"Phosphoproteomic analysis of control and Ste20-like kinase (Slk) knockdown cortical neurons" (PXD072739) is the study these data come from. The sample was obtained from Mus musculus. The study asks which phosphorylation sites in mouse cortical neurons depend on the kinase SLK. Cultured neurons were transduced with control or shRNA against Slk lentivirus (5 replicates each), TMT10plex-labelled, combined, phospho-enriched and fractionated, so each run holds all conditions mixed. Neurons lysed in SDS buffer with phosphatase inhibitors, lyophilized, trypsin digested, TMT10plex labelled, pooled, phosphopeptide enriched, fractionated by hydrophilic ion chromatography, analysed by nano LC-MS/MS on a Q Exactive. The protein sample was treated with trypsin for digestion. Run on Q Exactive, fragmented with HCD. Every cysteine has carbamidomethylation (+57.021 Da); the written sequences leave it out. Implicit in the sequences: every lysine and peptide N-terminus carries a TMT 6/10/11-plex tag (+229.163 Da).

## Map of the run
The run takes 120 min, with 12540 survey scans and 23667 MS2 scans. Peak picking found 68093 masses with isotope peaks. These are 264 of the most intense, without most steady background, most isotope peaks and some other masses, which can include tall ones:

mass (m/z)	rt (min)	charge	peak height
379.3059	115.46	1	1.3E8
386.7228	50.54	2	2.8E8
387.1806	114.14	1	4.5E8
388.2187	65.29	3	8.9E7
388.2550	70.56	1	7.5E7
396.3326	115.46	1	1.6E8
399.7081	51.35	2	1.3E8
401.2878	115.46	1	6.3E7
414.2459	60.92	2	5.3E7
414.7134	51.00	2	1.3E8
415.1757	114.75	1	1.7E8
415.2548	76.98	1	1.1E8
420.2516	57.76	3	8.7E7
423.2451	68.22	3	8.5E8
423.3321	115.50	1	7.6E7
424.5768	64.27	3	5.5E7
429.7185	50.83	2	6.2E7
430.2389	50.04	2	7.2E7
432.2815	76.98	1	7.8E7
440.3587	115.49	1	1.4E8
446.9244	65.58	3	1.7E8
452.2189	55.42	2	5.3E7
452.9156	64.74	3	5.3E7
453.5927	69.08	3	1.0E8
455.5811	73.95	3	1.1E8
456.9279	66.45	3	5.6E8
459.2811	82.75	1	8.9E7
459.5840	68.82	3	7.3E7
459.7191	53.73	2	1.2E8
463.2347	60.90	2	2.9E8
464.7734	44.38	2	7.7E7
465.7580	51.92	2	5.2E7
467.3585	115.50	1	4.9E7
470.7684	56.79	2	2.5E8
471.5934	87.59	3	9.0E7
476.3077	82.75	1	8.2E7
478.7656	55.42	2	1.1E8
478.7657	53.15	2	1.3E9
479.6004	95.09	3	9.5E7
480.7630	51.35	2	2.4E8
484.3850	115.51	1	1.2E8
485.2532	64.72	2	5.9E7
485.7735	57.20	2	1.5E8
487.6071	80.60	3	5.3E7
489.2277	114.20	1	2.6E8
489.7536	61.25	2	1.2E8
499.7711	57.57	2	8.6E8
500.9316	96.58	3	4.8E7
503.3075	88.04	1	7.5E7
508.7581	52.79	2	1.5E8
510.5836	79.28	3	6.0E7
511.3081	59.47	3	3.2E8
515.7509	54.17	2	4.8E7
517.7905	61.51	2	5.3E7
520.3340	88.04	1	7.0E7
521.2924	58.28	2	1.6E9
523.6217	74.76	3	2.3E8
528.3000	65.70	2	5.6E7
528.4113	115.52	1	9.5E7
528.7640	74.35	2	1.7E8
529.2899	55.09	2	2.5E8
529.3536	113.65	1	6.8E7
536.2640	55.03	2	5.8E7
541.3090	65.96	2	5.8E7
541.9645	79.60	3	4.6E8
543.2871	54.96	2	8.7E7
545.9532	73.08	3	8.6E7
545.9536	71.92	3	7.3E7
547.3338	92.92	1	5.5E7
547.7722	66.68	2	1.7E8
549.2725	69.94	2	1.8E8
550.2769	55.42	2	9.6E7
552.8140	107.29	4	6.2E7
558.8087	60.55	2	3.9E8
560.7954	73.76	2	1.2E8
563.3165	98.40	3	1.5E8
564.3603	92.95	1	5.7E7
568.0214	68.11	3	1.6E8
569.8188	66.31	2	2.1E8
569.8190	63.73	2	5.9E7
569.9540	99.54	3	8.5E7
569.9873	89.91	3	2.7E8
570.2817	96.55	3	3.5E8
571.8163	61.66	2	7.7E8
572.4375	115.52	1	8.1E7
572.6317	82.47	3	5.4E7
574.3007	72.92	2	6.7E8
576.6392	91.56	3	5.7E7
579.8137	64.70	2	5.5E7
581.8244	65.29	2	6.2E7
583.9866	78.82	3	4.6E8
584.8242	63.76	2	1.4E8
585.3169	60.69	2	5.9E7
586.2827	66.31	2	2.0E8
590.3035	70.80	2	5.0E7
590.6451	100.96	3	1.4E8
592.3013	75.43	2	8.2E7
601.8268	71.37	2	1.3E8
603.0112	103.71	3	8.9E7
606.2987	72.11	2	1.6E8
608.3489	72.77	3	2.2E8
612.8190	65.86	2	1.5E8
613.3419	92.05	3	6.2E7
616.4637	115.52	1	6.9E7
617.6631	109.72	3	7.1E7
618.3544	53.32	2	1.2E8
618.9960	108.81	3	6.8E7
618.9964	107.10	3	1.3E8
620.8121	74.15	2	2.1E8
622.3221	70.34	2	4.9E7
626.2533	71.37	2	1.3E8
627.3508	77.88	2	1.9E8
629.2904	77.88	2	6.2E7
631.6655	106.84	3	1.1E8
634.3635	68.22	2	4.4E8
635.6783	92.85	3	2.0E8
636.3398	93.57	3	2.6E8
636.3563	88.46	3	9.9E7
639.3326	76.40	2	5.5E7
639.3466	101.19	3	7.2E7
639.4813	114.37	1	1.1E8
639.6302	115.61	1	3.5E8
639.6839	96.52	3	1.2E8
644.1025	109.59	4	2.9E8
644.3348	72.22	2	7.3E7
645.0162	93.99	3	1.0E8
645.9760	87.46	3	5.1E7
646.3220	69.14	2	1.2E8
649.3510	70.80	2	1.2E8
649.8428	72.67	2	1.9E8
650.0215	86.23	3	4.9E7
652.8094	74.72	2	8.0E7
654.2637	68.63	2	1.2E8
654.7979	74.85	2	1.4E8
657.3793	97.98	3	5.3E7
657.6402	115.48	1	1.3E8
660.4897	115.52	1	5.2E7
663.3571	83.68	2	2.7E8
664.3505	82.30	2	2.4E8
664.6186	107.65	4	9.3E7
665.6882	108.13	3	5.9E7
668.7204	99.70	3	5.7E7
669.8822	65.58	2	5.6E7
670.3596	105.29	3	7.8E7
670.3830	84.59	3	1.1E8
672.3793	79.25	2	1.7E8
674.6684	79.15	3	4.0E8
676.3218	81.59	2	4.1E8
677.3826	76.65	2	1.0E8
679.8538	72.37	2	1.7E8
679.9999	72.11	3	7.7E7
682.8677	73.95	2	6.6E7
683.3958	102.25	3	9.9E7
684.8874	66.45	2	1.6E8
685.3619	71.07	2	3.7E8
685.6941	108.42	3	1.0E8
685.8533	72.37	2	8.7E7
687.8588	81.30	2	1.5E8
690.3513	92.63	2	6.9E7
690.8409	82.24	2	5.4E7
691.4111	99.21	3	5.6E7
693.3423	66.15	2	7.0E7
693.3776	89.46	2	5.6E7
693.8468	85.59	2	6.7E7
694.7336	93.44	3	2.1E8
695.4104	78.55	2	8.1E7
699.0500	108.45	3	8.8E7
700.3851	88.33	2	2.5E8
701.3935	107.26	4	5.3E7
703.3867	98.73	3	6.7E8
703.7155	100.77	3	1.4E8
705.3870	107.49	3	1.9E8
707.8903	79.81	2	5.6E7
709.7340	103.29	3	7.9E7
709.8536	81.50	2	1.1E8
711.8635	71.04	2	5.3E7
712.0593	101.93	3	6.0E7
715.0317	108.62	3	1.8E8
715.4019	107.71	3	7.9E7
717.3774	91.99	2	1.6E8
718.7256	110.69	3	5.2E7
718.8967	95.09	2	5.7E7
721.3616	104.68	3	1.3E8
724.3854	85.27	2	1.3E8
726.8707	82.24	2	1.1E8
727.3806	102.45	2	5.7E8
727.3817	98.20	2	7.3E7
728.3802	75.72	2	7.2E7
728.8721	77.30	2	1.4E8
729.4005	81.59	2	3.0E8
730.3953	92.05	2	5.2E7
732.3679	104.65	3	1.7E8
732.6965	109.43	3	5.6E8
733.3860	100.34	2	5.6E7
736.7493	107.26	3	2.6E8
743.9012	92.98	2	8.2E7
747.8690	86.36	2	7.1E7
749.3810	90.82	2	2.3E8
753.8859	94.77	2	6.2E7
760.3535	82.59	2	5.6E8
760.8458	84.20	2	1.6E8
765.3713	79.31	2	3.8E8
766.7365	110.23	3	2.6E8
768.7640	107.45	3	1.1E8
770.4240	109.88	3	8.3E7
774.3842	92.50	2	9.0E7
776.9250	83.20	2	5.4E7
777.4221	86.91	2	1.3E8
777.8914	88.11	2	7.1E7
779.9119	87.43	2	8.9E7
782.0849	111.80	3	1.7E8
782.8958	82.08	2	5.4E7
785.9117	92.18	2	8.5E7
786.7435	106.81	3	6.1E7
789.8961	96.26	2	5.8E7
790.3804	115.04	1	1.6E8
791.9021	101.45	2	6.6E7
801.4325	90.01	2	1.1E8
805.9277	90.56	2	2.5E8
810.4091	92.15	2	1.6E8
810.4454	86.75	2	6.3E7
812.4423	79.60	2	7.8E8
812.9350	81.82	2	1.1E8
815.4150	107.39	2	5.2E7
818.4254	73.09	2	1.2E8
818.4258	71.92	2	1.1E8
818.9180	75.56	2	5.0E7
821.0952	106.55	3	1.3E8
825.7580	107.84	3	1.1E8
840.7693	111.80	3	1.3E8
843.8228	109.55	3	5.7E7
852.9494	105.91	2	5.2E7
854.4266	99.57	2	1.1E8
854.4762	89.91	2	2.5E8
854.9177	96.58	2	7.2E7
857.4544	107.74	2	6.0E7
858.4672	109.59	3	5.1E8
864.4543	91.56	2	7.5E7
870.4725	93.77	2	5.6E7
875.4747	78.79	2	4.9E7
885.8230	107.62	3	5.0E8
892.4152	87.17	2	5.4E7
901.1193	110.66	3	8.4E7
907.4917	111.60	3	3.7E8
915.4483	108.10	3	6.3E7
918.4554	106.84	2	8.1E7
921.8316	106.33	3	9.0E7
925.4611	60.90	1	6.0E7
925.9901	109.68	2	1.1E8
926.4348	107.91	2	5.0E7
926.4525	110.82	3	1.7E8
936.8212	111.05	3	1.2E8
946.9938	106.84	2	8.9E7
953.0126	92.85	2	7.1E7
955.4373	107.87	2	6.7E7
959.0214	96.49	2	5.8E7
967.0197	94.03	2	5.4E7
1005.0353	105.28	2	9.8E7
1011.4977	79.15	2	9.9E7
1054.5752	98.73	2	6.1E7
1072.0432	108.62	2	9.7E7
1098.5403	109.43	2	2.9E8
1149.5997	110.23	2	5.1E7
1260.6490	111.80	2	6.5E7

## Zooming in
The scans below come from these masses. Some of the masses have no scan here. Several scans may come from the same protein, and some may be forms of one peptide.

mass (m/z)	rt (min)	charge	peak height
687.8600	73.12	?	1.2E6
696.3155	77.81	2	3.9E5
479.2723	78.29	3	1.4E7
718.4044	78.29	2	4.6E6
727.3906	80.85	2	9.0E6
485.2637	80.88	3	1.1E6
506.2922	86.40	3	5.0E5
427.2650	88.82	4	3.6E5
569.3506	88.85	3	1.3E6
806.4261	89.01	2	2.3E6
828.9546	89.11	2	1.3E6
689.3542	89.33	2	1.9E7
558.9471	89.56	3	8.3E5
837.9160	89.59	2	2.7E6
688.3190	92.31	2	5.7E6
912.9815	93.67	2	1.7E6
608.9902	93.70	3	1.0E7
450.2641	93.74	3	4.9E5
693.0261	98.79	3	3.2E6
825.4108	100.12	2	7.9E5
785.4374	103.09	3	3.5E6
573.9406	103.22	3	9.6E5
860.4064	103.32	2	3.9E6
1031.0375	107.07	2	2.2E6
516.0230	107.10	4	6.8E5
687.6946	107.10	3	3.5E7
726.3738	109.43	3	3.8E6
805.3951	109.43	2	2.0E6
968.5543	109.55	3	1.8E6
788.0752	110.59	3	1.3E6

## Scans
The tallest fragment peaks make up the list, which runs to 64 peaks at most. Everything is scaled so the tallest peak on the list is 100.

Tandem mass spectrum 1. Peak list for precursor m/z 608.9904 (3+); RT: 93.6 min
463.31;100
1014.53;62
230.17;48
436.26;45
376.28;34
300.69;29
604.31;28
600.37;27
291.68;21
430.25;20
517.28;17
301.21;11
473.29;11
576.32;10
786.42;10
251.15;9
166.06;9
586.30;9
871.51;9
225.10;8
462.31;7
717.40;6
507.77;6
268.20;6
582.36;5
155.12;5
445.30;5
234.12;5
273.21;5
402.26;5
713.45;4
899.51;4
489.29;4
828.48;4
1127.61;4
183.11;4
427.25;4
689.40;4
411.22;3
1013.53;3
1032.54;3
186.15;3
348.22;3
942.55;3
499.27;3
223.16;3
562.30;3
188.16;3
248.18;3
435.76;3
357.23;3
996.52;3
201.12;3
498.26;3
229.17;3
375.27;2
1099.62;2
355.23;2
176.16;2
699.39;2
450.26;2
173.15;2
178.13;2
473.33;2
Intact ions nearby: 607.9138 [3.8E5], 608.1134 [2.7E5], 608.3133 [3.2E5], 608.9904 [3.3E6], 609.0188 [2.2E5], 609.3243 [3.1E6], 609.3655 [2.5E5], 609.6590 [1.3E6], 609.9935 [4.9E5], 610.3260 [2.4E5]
Peak annotations:
376.28,y1
463.31,y2
600.37,y3
300.69,y3^2+
713.45,y4
357.23,y4^2+
828.48,y5
301.21,b1
430.25,b2
517.28,b3
604.31,b4
717.40,b5
445.30,y2-H2O
223.16,y2-H2O^2+
582.36,y3-H2O
291.68,y3-H2O^2+
348.22,y4-H2O^2+
499.27,b3-H2O
586.30,b4-H2O
699.39,b5-H2O
786.42,b6-H3PO4
899.51,b7-H3PO4
1014.53,b8-H3PO4
1127.61,b9-H3PO4
273.21,a1
402.26,a2
489.29,a3
576.32,a4
689.40,a5
183.11,int. SL-H2O
201.12,int. SL
225.10,int. HS
251.15,int. IH
230.17,whole tag
Candidate sequences:
- AESSLS[Phospho]LDIHSK | almost certain, 99%
From: Signal-induced proliferation-associated 1-like protein 1 (Sipa1l1, Q8C0T5)

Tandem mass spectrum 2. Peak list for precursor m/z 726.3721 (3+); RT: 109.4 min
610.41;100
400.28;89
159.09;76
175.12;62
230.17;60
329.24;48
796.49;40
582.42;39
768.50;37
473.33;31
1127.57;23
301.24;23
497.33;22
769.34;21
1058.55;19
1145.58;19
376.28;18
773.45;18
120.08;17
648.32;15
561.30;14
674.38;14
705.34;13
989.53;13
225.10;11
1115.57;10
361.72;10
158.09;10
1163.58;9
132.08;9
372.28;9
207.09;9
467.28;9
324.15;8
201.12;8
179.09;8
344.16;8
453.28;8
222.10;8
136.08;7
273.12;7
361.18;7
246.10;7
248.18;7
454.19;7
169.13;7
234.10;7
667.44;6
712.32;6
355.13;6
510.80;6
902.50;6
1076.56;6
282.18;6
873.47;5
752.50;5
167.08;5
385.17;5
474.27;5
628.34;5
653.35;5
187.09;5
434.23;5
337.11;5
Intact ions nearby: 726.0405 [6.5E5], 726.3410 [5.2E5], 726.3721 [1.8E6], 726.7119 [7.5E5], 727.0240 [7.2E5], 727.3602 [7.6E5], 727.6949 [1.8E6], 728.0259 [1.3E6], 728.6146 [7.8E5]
Peak annotations:
175.12,y1
361.18,y3
474.27,y4
561.30,y5
674.38,y6
773.45,y7
902.50,y8
989.53,y9
329.24,b1
400.28,b2
497.33,b3
610.41,b4
796.49,b5
467.28,b6^2+
510.80,b7^2+
158.09,y1-NH3
273.12,y2-NH3
344.16,y3-NH3
1058.55,y10-H3PO4
1145.58,y11-H3PO4
653.35,b10-H3PO4^2+
301.24,a1
372.28,a2
582.42,a4
768.50,a5
201.12,int. LS
207.09,int. HS-H2O
225.10,int. HS
282.18,int. APL
324.15,int. WH
159.09,imm W
230.17,whole tag
Candidate sequences:
- VAPLWHSS[Phospho]SEVLSLADR isolated at M+1 | more likely than not, 70%
- VAPLWHS[Phospho]SSEVLSLADR isolated at M+1 | less likely, 25%
From: Signal-induced proliferation-associated 1-like protein 1 (Sipa1l1, Q8C0T5)

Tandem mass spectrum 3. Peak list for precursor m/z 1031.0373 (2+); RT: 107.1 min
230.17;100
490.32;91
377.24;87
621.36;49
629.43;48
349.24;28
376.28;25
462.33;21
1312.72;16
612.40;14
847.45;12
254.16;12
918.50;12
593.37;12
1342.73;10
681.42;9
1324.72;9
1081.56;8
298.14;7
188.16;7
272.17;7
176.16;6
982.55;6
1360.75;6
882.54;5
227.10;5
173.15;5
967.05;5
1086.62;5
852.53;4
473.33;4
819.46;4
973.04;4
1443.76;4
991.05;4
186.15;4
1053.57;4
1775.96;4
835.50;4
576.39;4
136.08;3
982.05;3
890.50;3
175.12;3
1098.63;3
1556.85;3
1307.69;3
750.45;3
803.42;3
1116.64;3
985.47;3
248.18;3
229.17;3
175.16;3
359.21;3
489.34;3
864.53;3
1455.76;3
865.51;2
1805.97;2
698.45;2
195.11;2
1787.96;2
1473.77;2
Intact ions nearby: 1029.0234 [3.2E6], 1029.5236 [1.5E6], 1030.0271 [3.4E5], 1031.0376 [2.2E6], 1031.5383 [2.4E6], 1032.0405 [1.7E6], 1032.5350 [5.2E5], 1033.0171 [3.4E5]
Peak annotations:
376.28,y1
629.43,y3
377.24,b1
490.32,b2
621.36,b3
847.45,b5
918.50,b6
1081.56,b7
612.40,y3-NH3
698.45,y4-H3PO4
882.54,y6-H3PO4
1116.64,y8-H3PO4
1342.73,y10-H3PO4
1473.77,y11-H3PO4
349.24,a1
462.33,a2
593.37,a3
819.46,a5
890.50,a6
1053.57,a7
982.05,p-H3PO4^2+
227.10,int. PE
254.16,int. PR
298.14,int. PEA
136.08,imm Y
230.17,whole tag
982.55,p-H3PO4^2+ isotope
Candidate sequences:
- FLMPEAYPSS[Phospho]PRK | highly likely, 95%
From: Signal-induced proliferation-associated 1-like protein 1 (Sipa1l1, Q8C0T5)

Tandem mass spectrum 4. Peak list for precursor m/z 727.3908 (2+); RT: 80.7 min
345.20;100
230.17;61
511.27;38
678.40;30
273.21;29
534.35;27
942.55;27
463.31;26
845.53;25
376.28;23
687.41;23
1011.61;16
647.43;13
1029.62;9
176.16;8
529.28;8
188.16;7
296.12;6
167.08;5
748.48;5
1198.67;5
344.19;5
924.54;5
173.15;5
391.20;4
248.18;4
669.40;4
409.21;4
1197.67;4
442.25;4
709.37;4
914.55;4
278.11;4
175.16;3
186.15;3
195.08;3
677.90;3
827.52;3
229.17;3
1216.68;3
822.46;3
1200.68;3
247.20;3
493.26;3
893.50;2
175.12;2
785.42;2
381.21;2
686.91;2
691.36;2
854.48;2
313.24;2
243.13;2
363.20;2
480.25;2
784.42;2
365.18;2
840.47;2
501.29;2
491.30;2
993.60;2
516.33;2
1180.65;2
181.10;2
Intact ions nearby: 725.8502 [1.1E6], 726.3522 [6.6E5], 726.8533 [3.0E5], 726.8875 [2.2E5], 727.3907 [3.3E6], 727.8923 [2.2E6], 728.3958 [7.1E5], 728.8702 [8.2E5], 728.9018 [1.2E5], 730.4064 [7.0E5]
Peak annotations:
376.28,y1
463.31,y2
534.35,y3
647.43,y4
748.48,y5
845.53,y6
345.20,b1
442.25,b2
516.33,y3-H2O
827.52,y6-H2O
914.55,y7-H3PO4
1011.61,y8-H3PO4
511.27,b3-H3PO4
709.37,b5-H3PO4
822.46,b6-H3PO4
893.50,b7-H3PO4
678.40,p-H3PO4^2+
230.17,whole tag
Candidate sequences:
- DPS[Phospho]PTLASK | almost certain, 99%
From: Signal-induced proliferation-associated 1-like protein 1 (Sipa1l1, Q8C0T5)

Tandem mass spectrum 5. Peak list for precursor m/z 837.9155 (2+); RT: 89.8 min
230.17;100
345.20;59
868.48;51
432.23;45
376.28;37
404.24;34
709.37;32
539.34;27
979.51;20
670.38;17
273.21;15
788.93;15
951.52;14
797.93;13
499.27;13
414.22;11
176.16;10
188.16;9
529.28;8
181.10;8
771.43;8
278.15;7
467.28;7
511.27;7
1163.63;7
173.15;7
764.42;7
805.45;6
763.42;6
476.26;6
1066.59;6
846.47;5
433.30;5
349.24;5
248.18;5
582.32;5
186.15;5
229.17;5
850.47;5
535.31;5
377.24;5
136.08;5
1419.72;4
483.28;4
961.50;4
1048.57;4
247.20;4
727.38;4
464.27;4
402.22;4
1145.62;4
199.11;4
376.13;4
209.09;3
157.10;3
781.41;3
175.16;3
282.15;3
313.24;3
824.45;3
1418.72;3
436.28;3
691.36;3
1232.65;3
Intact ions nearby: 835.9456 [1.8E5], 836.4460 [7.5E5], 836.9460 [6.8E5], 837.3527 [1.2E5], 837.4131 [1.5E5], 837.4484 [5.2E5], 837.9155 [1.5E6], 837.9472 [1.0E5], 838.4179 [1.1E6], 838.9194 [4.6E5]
Peak annotations:
376.28,y1
539.34,y2
670.38,y3
771.43,y4
868.48,y5
345.20,b1
432.23,b2
529.28,b3
850.47,y5-H2O
951.52,y6-H3PO4
476.26,y6-H3PO4^2+
1048.57,y7-H3PO4
1145.62,y8-H3PO4
1232.65,y9-H3PO4
414.22,b2-H2O
511.27,b3-H2O
709.37,b5-H3PO4
404.24,a2
788.93,p-H3PO4^2+
181.10,int. PT-H2O
199.11,int. PT
282.15,int. SPP
376.13,int. PPT[Phospho]
136.08,imm Y
230.17,whole tag
Candidate sequences:
- DSPPT[Phospho]PTMYK | almost certain, 98%
From: Palmitoyltransferase ZDHHC5 (Zdhhc5, Q8VDZ4)

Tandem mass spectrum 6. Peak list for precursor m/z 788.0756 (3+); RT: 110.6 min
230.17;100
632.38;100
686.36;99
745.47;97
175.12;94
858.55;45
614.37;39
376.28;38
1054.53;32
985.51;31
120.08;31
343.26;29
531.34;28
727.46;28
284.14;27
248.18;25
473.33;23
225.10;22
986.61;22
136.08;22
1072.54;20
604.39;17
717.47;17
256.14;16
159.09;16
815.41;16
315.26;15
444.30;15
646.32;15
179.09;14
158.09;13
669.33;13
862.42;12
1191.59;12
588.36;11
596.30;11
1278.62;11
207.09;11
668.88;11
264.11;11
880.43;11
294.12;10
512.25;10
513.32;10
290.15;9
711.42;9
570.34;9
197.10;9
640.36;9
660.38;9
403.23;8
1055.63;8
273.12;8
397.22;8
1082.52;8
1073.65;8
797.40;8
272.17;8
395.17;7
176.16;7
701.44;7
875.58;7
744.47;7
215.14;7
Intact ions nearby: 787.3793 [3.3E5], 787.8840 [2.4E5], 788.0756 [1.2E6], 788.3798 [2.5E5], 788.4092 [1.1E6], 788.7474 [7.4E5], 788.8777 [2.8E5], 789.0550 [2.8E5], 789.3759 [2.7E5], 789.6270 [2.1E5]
Peak annotations:
175.12,y1
290.15,y2
403.23,y3
686.36,y5
815.41,y6
985.51,y8
343.26,b1
444.30,b2
531.34,b3
632.38,b4
745.47,b5
858.55,b6
986.61,b7
1073.65,b8
158.09,y1-NH3
273.12,y2-NH3
669.33,y5-NH3
797.40,y6-H2O
1054.53,y9-H3PO4
1191.59,y10-H3PO4
596.30,y10-H3PO4^2+
1278.62,y11-H3PO4
513.32,b3-H2O
614.37,b4-H2O
727.46,b5-H2O
1055.63,b8-H2O
640.36,b10-H3PO4^2+
668.88,b11-H3PO4^2+
315.26,a1
604.39,a4
717.47,a5
197.10,int. SH-CO
207.09,int. SH-H2O
215.14,int. TL
225.10,int. SH
256.14,int. PW-CO
284.14,int. PW
397.22,int. PWL
512.25,int. PWLD
159.09,imm W
230.17,whole tag
Candidate sequences:
- LTSTLLQSHS[Phospho]GIEPWLDR | highly likely, 95%
From: Disco-interacting protein 2 homolog A (Dip2a, Q8BWT5)

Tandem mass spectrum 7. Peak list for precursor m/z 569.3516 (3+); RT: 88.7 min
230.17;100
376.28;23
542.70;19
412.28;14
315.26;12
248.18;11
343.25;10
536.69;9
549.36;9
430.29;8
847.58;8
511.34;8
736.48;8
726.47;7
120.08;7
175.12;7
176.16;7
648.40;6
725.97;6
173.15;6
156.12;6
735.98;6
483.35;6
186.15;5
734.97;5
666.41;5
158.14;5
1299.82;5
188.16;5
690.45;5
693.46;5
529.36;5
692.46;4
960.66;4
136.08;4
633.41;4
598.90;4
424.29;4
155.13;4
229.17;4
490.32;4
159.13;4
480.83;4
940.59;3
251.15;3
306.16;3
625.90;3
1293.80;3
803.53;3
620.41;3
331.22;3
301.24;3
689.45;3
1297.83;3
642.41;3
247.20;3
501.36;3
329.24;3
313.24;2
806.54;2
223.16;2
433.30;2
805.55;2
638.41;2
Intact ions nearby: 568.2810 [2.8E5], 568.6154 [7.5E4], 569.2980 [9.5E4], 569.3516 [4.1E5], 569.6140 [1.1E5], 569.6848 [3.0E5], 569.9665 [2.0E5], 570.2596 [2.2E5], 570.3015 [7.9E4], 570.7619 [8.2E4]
Peak annotations:
376.28,y1
847.58,y3
424.29,y3^2+
960.66,y4
480.83,y4^2+
549.36,y5^2+
598.90,y6^2+
343.25,b1
633.41,y7-H3PO4^2+
412.28,b2-H3PO4
511.34,b3-H3PO4
648.40,b4-H3PO4
315.26,a1
536.69,p-H3PO4^3+
230.17,whole tag
Candidate sequences:
- LS[Phospho]VHINKK | almost certain, 99%
From: Metabotropic glutamate receptor 5 (Grm5, Q3UVX5)

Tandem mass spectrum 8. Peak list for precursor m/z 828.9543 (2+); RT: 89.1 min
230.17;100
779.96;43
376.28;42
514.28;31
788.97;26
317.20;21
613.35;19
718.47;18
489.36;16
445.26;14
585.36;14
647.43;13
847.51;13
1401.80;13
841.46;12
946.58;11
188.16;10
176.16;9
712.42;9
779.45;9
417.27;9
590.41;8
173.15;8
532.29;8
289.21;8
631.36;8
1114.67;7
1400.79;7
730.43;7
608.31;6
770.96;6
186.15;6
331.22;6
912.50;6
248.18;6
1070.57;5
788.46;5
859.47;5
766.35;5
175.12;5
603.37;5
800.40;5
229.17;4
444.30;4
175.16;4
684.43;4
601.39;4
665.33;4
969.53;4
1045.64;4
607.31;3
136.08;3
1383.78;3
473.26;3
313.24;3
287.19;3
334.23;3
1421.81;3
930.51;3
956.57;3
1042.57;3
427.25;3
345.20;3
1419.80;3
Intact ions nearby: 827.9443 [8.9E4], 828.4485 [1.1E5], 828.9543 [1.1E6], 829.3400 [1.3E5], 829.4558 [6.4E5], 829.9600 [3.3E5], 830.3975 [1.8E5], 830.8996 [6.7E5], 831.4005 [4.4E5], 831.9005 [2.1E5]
Peak annotations:
376.28,y1
489.36,y2
590.41,y3
647.43,y4
718.47,y5
847.51,y6
946.58,y7
1045.64,y8
317.20,b1
445.26,b2
1114.67,y9-H3PO4
427.25,b2-H2O
514.28,b3-H3PO4
613.35,b4-H3PO4
712.42,b5-H3PO4
841.46,b6-H3PO4
912.50,b7-H3PO4
969.53,b8-H3PO4
1070.57,b9-H3PO4
289.21,a1
417.27,a2
779.96,p-H3PO4^2+
230.17,whole tag
Candidate sequences:
- SQS[Phospho]VVEAGTLK | almost certain, 99%
From: Clavesin-1 (Clvs1, Q9D4C9)

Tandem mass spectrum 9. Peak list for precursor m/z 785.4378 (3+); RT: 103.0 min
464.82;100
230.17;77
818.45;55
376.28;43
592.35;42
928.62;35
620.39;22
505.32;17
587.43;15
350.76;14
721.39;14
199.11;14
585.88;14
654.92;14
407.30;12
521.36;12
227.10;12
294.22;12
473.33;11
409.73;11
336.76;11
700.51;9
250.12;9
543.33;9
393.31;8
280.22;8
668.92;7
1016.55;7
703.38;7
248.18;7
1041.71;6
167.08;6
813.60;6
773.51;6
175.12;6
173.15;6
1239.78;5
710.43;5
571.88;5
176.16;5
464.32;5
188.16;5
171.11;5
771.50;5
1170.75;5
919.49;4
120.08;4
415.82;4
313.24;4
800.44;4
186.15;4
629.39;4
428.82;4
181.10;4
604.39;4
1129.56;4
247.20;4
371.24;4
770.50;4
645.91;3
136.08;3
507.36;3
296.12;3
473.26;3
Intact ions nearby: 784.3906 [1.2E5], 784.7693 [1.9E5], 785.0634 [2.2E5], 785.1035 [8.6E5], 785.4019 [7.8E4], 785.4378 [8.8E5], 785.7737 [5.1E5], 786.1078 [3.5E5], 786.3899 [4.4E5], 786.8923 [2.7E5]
Peak annotations:
376.28,y1
505.32,y2
592.35,y3
721.39,y4
818.45,y5
409.73,y5^2+
587.43,b1
294.22,b1^2+
700.51,b2
350.76,b2^2+
813.60,b3
407.30,b3^2+
928.62,b4
464.82,b4^2+
1041.71,b5
521.36,b5^2+
1170.75,b6
585.88,b6^2+
629.39,b7^2+
703.38,y4-H2O
800.44,y5-H2O
1239.78,b7-H2O
620.39,b7-H2O^2+
668.92,b8-H2O^2+
199.11,int. PE-CO
227.10,int. PE
230.17,whole tag
Candidate sequences:
- KLIDLESPT[Phospho]PESQ[Deamidated]K isolated at M+1 | more likely than not, 65%
From: Signal-induced proliferation-associated 1-like protein 1 (Sipa1l1, Q8C0T5), if the peptide is right

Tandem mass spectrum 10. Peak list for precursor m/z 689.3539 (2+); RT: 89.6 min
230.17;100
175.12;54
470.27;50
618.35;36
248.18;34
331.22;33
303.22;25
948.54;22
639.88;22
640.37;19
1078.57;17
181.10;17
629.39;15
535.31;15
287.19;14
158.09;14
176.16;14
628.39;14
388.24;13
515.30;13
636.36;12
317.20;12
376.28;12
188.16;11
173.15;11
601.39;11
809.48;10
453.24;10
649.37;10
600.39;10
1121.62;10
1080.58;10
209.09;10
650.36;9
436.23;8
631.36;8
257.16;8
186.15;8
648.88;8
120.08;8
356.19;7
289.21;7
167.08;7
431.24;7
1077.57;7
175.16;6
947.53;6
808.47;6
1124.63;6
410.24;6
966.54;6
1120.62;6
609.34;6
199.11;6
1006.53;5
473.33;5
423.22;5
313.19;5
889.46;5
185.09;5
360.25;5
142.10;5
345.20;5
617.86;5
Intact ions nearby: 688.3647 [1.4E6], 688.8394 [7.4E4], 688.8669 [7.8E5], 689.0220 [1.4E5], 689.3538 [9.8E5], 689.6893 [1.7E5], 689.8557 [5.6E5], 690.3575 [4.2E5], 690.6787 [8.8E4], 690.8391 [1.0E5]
Peak annotations:
175.12,y1
317.20,b1
388.24,b2
535.31,b3
636.36,b4
158.09,y1-NH3
257.16,y2-NH3
1006.53,b8-H3PO4
289.21,a1
360.25,a2
640.37,p-H3PO4^2+
120.08,imm F
230.17,whole tag
Candidate sequences:
- SAFTTS[Phospho]TVVR | about even, 55%
- SAFTTST[Phospho]VVR | less likely, 20%
- SAFTT[Phospho]STVVR | less likely, 15%
- SAFT[Phospho]TSTVVR | less likely, 5%
From: Metabotropic glutamate receptor 5 (Grm5, Q3UVX5)

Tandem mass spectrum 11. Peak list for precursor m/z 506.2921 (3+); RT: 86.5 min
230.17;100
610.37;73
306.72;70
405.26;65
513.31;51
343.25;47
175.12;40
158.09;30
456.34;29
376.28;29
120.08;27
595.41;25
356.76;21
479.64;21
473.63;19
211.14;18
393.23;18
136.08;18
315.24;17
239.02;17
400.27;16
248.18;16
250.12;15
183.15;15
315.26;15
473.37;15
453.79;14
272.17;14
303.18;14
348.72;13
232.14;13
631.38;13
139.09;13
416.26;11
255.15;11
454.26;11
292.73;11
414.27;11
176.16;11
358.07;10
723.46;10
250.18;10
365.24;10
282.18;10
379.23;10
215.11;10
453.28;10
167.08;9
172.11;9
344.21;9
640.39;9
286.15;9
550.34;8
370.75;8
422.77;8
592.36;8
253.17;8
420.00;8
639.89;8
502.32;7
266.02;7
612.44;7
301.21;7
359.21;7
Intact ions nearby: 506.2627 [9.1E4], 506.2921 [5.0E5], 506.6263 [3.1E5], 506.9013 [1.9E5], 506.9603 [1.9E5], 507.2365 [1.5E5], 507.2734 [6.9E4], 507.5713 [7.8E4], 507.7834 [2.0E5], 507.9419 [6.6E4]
Peak annotations:
175.12,y1
232.14,y2
303.18,y3
416.26,y4
513.31,y5
610.37,y6
343.25,b1
456.34,b2
612.44,b3
306.72,b3^2+
370.75,b4^2+
158.09,y1-NH3
215.11,y2-NH3
286.15,y3-NH3
595.41,b3-NH3
405.26,b5-H3PO4^2+
453.79,b6-H3PO4^2+
502.32,b7-H3PO4^2+
315.26,a1
473.63,p-H3PO4^3+
183.15,int. PL-CO
211.14,int. PL
282.18,int. PLA
379.23,int. PPLA
230.17,whole tag
Candidate sequences:
- LLRQS[Phospho]PPLAGR | almost certain, 99%
From: Palmitoyltransferase ZDHHC5 (Zdhhc5, Q8VDZ4)

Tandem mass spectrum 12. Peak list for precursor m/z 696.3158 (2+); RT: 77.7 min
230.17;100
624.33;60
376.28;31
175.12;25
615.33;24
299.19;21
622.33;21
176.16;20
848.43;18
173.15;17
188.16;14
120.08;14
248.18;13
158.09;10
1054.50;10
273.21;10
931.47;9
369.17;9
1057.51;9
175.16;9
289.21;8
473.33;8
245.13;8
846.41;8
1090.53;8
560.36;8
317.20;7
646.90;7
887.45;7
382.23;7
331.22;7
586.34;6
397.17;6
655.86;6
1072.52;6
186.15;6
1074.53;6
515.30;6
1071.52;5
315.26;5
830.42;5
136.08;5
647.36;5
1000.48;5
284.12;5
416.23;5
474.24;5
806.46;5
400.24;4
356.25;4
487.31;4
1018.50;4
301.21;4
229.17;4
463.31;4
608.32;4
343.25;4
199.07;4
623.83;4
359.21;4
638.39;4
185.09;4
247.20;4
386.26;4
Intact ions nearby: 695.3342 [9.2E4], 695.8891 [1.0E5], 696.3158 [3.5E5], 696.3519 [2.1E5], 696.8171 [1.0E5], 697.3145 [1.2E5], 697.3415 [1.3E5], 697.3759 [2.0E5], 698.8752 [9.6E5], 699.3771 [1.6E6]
Peak annotations:
175.12,y1
622.33,y6
848.43,y8
397.17,b1
158.09,y1-NH3
245.13,y2-NH3
830.42,y8-H2O
931.47,y9-CH4SO
369.17,a1
120.08,imm F
230.17,whole tag
Candidate sequences:
- S[Phospho]M[Oxidation]PEGFGVSR | highly likely, 90%
From: Signal-induced proliferation-associated 1-like protein 1 (Sipa1l1, Q8C0T5)

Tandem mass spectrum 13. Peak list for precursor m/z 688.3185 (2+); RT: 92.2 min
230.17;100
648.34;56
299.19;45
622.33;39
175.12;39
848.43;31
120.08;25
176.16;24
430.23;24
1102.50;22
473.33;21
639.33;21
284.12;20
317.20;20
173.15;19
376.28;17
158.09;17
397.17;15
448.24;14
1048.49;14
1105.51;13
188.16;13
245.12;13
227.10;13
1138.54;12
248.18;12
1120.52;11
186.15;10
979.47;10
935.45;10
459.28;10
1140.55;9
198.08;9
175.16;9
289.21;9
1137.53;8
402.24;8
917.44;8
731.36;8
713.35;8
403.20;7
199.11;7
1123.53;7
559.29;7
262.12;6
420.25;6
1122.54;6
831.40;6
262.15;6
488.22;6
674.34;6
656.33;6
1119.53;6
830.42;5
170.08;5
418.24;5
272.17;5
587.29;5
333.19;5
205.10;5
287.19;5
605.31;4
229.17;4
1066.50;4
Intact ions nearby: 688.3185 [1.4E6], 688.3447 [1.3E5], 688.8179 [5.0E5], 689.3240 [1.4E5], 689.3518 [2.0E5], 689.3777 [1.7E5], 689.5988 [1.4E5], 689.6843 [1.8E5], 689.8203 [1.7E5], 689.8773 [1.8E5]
Relative to scan 12, the neutral mass is about 15.99 Da lighter. Shared peaks include scan 12's b1, y1, y6 and y8.
Peak annotations:
175.12,y1
262.15,y2
418.24,y4
622.33,y6
848.43,y8
979.47,y9
397.17,b1
158.09,y1-NH3
245.12,y2-NH3
605.31,y6-NH3
830.42,y8-H2O
831.40,y8-NH3
430.23,b2-H3PO4
656.33,b4-H3PO4
713.35,b5-H3PO4
917.44,b7-H3PO4
639.33,p-H3PO4^2+
262.12,int. GFG
284.12,int. PEG
488.22,int. PEGFG
587.29,int. PEGFGV
120.08,imm F
230.17,whole tag
Candidate sequences:
- S[Phospho]MPEGFGVSR | almost certain, 99%
From: Signal-induced proliferation-associated 1-like protein 1 (Sipa1l1, Q8C0T5)

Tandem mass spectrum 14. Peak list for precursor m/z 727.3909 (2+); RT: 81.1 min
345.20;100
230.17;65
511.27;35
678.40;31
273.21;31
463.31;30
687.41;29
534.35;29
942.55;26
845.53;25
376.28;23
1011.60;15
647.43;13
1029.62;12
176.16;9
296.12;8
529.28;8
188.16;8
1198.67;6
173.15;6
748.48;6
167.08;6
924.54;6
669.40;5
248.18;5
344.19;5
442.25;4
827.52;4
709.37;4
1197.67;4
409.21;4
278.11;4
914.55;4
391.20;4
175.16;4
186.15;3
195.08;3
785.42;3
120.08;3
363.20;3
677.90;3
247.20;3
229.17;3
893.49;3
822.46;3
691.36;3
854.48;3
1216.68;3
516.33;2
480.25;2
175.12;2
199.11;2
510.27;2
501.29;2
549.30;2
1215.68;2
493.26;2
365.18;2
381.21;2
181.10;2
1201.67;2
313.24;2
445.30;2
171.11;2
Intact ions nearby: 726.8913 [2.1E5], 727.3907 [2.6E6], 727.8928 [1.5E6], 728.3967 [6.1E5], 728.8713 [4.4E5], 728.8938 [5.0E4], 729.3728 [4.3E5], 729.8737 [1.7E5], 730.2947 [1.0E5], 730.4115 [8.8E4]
Same precursor as scan 4 and at about the same time. Recurring here: scan 4's b1, b2, y1, y2, y3, y4, y5 and y6.
Peak annotations:
376.28,y1
463.31,y2
534.35,y3
647.43,y4
748.48,y5
845.53,y6
345.20,b1
442.25,b2
445.30,y2-H2O
516.33,y3-H2O
827.52,y6-H2O
914.55,y7-H3PO4
1011.60,y8-H3PO4
511.27,b3-H3PO4
709.37,b5-H3PO4
822.46,b6-H3PO4
893.49,b7-H3PO4
678.40,p-H3PO4^2+
171.11,int. PT-CO
181.10,int. PT-H2O
199.11,int. PT
230.17,whole tag
Candidate sequences:
- DPS[Phospho]PTLASK | almost certain, 99%
From: Signal-induced proliferation-associated 1-like protein 1 (Sipa1l1, Q8C0T5)

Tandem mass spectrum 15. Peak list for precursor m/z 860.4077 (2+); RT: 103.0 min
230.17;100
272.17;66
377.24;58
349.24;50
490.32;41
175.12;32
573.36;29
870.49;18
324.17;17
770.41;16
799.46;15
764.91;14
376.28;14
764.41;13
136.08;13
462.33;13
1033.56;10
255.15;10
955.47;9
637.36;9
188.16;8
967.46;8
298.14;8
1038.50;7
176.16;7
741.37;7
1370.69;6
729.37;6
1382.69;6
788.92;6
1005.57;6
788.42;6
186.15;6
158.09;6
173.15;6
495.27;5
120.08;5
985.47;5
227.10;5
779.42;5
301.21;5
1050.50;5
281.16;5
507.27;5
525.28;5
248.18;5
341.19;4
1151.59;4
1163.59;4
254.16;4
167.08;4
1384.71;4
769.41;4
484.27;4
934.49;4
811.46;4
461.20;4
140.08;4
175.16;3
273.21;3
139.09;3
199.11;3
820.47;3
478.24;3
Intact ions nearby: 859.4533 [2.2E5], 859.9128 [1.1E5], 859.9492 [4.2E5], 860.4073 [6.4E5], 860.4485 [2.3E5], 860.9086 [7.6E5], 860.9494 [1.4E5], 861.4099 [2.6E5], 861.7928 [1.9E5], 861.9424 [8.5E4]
Peak annotations:
175.12,y1
272.17,y2
377.24,b1
490.32,b2
637.36,b3
934.49,b6
158.09,y1-NH3
254.16,y2-H2O
255.15,y2-NH3
341.19,y3-H3PO4
525.28,y5-H3PO4
985.47,y9-H3PO4
573.36,b3-CH4SO
799.46,b5-CH4SO
870.49,b6-CH4SO
1033.56,b7-CH4SO
349.24,a1
462.33,a2
199.11,int. PE-CO
227.10,int. PE
298.14,int. PEA
461.20,int. PEAY
120.08,imm F
136.08,imm Y
230.17,whole tag
Candidate sequences:
- FLM[Oxidation]PEAYPSS[Phospho]PR | almost certain, 98%
From: Signal-induced proliferation-associated 1-like protein 1 (Sipa1l1, Q8C0T5)

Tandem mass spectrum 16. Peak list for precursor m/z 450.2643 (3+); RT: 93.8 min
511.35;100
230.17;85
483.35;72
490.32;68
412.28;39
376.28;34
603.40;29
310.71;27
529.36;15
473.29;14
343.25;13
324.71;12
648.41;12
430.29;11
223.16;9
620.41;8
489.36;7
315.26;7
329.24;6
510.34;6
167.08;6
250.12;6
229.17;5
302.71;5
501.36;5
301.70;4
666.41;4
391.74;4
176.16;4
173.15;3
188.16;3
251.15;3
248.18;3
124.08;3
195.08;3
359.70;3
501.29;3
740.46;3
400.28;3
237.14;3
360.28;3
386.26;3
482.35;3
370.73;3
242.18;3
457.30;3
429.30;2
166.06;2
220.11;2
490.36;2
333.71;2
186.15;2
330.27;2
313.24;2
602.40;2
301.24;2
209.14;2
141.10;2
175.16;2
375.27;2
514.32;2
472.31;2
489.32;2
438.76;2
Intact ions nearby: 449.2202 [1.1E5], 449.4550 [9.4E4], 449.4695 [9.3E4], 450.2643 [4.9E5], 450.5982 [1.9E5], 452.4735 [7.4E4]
Compared with scan 7, this peptide measures about 357.26 Da lighter. Shared peaks include scan 7's b1 and y1. Moved by the same mass, divided by the ion's charge: scan 7's y3 to 490.32 (y2 here), y4 to 603.40 (y3 here), y5^2+ to 370.73 (y4^2+ here).
Peak annotations:
376.28,y1
490.32,y2
603.40,y3
740.46,y4
370.73,y4^2+
343.25,b1
472.31,y2-H2O
473.29,y2-NH3
412.28,b2-H3PO4
511.35,b3-H3PO4
648.41,b4-H3PO4
324.71,b4-H3PO4^2+
315.26,a1
209.14,int. VH-CO
223.16,int. HI-CO
237.14,int. VH
251.15,int. HI
230.17,whole tag
Candidate sequences:
- LS[Phospho]VHINK | almost certain, 99%
From: Metabotropic glutamate receptor 5 (Grm5, Q3UVX5)

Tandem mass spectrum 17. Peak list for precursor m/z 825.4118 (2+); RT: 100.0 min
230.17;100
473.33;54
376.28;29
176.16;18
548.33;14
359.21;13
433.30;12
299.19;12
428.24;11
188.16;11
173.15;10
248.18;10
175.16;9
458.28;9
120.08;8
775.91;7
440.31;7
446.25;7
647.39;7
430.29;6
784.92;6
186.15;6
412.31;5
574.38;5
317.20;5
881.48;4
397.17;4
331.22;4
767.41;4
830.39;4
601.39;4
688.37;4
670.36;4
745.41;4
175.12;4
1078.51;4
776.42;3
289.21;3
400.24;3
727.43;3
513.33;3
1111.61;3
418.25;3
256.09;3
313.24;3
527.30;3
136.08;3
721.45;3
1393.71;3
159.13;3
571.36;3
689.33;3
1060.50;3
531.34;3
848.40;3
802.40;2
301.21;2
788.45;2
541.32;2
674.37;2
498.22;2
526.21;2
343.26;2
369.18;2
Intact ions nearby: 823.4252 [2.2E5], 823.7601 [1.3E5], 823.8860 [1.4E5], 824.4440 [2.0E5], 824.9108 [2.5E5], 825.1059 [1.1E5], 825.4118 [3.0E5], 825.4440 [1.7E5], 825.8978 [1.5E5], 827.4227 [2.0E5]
Peak annotations:
376.28,y1
473.33,y2
574.38,y3
721.45,y4
881.48,y5
397.17,b1
526.21,b2
428.24,b2-H3PO4
541.32,b3-H3PO4
670.36,b4-H3PO4
830.39,b5-H3PO4
1078.51,b7-H3PO4
369.18,a1
498.22,a2
775.91,p-H3PO4^2+
120.08,imm F
230.17,whole tag
Candidate sequences:
- S[Phospho]EIECFTPK isolated at M+1 | almost certain, 99%
From: Metabotropic glutamate receptor 5 (Grm5, Q3UVX5)

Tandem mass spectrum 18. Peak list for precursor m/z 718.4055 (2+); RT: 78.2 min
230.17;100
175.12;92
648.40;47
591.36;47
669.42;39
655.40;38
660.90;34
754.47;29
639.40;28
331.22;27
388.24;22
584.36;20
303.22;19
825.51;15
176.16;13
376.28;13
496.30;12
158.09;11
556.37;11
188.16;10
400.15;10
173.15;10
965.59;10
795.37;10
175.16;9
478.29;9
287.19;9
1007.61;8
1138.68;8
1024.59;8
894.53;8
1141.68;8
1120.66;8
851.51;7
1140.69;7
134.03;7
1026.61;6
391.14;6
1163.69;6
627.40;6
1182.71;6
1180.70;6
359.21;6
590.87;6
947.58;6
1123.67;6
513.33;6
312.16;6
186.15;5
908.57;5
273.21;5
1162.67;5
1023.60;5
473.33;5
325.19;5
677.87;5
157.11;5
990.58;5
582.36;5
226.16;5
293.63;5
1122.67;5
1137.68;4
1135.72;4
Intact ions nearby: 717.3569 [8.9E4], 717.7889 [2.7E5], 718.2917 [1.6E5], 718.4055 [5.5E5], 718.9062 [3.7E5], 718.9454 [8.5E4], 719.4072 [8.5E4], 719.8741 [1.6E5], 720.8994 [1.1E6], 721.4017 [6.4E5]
Peak annotations:
175.12,y1
331.22,b1
388.24,b2
584.36,b4
655.40,b5
754.47,b6
825.51,b7
157.11,y1-H2O
158.09,y1-NH3
513.33,y4-H3PO4
894.53,b8-H3PO4
1007.61,b9-H3PO4
582.36,b10-H3PO4^2+
303.22,a1
556.37,a4
627.40,a5
669.42,p-H3PO4^2+
325.19,int. GPVA
230.17,whole tag
Candidate sequences:
- TGPVAVAS[Phospho]LRR | almost certain, 99%
From: RIKEN cDNA D430041D05 gene (D430041D05Rik, A0A2R8VKG2)

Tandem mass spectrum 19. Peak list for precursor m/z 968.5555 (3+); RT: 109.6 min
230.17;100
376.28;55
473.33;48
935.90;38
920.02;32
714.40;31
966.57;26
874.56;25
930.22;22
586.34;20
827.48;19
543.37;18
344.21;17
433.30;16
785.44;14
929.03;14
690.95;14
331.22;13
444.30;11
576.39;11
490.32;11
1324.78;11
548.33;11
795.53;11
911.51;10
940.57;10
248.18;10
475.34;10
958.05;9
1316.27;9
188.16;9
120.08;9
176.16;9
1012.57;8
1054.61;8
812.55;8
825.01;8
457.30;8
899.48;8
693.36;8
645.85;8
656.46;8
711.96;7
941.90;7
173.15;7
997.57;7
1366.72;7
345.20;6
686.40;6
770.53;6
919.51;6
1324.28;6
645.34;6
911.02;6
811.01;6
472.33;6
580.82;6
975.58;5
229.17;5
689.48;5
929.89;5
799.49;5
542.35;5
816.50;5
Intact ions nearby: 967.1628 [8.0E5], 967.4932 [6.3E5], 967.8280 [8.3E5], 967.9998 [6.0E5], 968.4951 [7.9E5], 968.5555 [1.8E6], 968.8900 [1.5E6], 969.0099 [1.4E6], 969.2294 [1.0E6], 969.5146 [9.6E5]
Peak annotations:
376.28,y1
475.34,y2
576.39,y3
689.48,y4
874.56,y6
331.22,b1
444.30,b2
543.37,b3
656.46,b4
812.55,b5
711.96,b10^2+
825.01,b12^2+
997.57,y16-H3PO4^2+
795.53,b5-NH3
816.50,b12-NH3^2+
966.57,b15-H3PO4^2+
935.90,p-H3PO4^3+
120.08,imm F
230.17,whole tag
Candidate sequences:
- TIVIRPPFLRPEVS[Phospho]DGQITVK | almost certain, 99%
From: Palmitoyltransferase ZDHHC5 (Zdhhc5, Q8VDZ4)

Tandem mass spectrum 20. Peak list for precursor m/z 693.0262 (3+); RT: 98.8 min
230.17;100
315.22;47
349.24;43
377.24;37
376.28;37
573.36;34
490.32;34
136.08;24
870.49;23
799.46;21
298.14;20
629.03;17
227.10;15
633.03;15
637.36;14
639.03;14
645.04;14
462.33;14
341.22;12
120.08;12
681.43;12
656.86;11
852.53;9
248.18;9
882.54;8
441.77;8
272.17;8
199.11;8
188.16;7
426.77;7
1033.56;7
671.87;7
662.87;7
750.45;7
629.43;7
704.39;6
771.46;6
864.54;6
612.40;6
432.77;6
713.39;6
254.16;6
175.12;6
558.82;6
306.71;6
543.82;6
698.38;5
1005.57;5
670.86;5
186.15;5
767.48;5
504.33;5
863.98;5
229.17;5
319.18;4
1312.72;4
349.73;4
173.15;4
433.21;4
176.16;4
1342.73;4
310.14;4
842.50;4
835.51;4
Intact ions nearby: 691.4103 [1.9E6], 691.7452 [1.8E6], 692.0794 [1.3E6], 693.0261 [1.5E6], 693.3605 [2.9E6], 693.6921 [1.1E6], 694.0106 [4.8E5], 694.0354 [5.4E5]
Compared with scan 3, this peptide measures about 16.00 Da heavier. The peaks in common include that scan's b1, b2, y1 and y3. Shifted by that mass: scan 3's b3 to 637.36.
Peak annotations:
376.28,y1
629.43,y3
315.22,y3^2+
377.24,b1
490.32,b2
637.36,b3
612.40,y3-NH3
306.71,y3-NH3^2+
349.73,y4-H3PO4^2+
882.54,y6-H3PO4
441.77,y6-H3PO4^2+
558.82,y8-H3PO4^2+
1342.73,y10-H3PO4
671.87,y10-H3PO4^2+
573.36,b3-CH4SO
799.46,b5-CH4SO
870.49,b6-CH4SO
1033.56,b7-CH4SO
349.24,a1
462.33,a2
298.14,int. PEA
120.08,imm F
136.08,imm Y
230.17,whole tag
Candidate sequences:
- FLM[Oxidation]PEAYPSS[Phospho]PRK | almost certain, 98%
From: Signal-induced proliferation-associated 1-like protein 1 (Sipa1l1, Q8C0T5)

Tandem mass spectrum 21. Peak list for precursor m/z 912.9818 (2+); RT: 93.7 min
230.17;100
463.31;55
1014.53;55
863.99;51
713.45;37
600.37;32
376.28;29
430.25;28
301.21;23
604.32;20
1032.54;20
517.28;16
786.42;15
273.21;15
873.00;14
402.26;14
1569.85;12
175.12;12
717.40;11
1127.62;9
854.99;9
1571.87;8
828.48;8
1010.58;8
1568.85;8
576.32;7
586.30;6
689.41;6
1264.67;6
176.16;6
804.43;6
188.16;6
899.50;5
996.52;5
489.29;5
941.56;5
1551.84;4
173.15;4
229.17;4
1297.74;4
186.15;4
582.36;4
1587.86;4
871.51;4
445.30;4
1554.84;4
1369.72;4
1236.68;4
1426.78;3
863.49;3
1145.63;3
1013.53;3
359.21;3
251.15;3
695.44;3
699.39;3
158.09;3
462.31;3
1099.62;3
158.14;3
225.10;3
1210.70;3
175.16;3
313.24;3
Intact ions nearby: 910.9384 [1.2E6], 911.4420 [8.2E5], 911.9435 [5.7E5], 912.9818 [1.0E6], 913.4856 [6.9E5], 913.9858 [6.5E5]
The same neutral mass as scan 1, in a different charge state and at about the same time. Recurring here: scan 1's b3, b4, b5, y1, y2, y3, y4 and y5.
Peak annotations:
376.28,y1
463.31,y2
600.37,y3
713.45,y4
828.48,y5
941.56,y6
301.21,b1
430.25,b2
517.28,b3
604.32,b4
717.40,b5
445.30,y2-H2O
582.36,y3-H2O
695.44,y4-H2O
1010.58,y7-H3PO4
1210.70,y9-H3PO4
1297.74,y10-H3PO4
1426.78,y11-H3PO4
586.30,b4-H2O
699.39,b5-H2O
786.42,b6-H3PO4
899.50,b7-H3PO4
1014.53,b8-H3PO4
1127.62,b9-H3PO4
1264.67,b10-H3PO4
273.21,a1
402.26,a2
489.29,a3
576.32,a4
689.41,a5
863.99,p-H3PO4^2+
225.10,int. HS
251.15,int. IH
230.17,whole tag
Candidate sequences:
- AESSLS[Phospho]LDIHSK | almost certain, 99%
From: Signal-induced proliferation-associated 1-like protein 1 (Sipa1l1, Q8C0T5)

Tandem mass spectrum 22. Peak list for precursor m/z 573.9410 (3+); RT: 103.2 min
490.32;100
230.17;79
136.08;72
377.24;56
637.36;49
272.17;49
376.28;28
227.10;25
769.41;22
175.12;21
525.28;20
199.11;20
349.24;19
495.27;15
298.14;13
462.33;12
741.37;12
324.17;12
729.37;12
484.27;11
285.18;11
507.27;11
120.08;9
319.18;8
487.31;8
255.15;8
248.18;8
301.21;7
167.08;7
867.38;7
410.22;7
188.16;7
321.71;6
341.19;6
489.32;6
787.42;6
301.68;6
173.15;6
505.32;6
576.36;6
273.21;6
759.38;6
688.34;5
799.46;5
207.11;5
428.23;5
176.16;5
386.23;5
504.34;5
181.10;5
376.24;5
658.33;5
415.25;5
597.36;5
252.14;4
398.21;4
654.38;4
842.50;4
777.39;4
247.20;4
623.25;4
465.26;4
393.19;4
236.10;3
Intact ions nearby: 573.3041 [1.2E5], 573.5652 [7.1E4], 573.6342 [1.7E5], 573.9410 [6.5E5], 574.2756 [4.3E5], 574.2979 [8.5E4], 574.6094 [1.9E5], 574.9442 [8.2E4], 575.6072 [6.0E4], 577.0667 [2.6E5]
The same neutral mass as scan 15, at another charge and at about the same time. Recurring here: scan 15's b1, b2, b3, y1 and y2.
Peak annotations:
175.12,y1
272.17,y2
623.25,y5
377.24,b1
490.32,b2
637.36,b3
255.15,y2-NH3
341.19,y3-H3PO4
428.23,y4-H3PO4
525.28,y5-H3PO4
688.34,y6-H3PO4
759.38,y7-H3PO4
799.46,b5-CH4SO
349.24,a1
462.33,a2
199.11,int. PE-CO
227.10,int. PE
298.14,int. PEA
120.08,imm F
136.08,imm Y
230.17,whole tag
Candidate sequences:
- FLM[Oxidation]PEAYPSS[Phospho]PR | highly likely, 95%
From: Signal-induced proliferation-associated 1-like protein 1 (Sipa1l1, Q8C0T5)

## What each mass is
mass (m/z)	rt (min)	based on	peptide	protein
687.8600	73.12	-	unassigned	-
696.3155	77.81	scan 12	S[Phospho]M[Oxidation]PEGFGVSR	Sipa1l1
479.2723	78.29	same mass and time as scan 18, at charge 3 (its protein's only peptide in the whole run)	TGPVAVAS[Phospho]LRR	RIKEN cDNA D430041D05 gene (A0A2R8VKG2) (rests on one peptide)
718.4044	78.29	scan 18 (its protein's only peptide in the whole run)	TGPVAVAS[Phospho]LRR	RIKEN cDNA D430041D05 gene (A0A2R8VKG2) (rests on one peptide)
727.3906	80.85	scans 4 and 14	DPS[Phospho]PTLASK	Sipa1l1
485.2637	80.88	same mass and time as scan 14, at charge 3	DPS[Phospho]PTLASK	Sipa1l1
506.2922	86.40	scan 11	LLRQS[Phospho]PPLAGR	Zdhhc5
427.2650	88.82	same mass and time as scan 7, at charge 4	LS[Phospho]VHINKK	Grm5
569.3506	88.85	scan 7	LS[Phospho]VHINKK	Grm5
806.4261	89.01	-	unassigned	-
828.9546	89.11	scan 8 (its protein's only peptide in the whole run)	SQS[Phospho]VVEAGTLK	Clvs1 (rests on one peptide)
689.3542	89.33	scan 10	SAFTTS[Phospho]TVVR (site uncertain)	Grm5
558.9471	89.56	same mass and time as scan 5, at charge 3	DSPPT[Phospho]PTMYK	Zdhhc5
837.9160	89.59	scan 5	DSPPT[Phospho]PTMYK	Zdhhc5
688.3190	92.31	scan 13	S[Phospho]MPEGFGVSR	Sipa1l1
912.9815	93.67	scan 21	AESSLS[Phospho]LDIHSK	Sipa1l1
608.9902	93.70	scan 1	AESSLS[Phospho]LDIHSK	Sipa1l1
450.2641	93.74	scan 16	LS[Phospho]VHINK	Grm5
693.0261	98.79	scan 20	FLM[Oxidation]PEAYPSS[Phospho]PRK	Sipa1l1
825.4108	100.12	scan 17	S[Phospho]EIECFTPK isolated at M+1	Grm5
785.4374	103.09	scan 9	KLIDLESPT[Phospho]PESQ[Deamidated]K isolated at M+1 (uncertain)	Sipa1l1, if the peptide is right
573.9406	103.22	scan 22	FLM[Oxidation]PEAYPSS[Phospho]PR	Sipa1l1
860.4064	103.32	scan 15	FLM[Oxidation]PEAYPSS[Phospho]PR	Sipa1l1
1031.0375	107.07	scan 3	FLMPEAYPSS[Phospho]PRK	Sipa1l1
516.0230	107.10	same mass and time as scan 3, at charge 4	FLMPEAYPSS[Phospho]PRK	Sipa1l1
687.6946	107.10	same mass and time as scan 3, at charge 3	FLMPEAYPSS[Phospho]PRK	Sipa1l1
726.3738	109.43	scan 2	VAPLWHSS[Phospho]SEVLSLADR isolated at M+1 (site uncertain)	Sipa1l1
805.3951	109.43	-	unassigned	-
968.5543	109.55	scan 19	TIVIRPPFLRPEVS[Phospho]DGQITVK	Zdhhc5
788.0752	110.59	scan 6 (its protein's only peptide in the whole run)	LTSTLLQSHS[Phospho]GIEPWLDR	Dip2a (rests on one peptide)

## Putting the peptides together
- Scans 1, 2, 3, 4, 12, 13, 14, 15, 20, 21 and 22: 6 peptides of Signal-induced proliferation-associated 1-like protein 1 (Sipa1l1, Q8C0T5). These scans cover residues 153-165, 1170-1179, 1338-1354, 1367-1378 and 1710-1718 of its 1782 residues. Scan 9 may belong here too.
- Scans 5, 11 and 19: 3 peptides of Palmitoyltransferase ZDHHC5 (Zdhhc5, Q8VDZ4). These scans cover residues 261-281, 344-353 and 550-560 of its 715 residues.
- Scans 7, 10, 16 and 17: 4 peptides of Metabotropic glutamate receptor 5 (Grm5, Q3UVX5). These scans cover residues 834-843, 887-895 and 932-939 of its 1203 residues.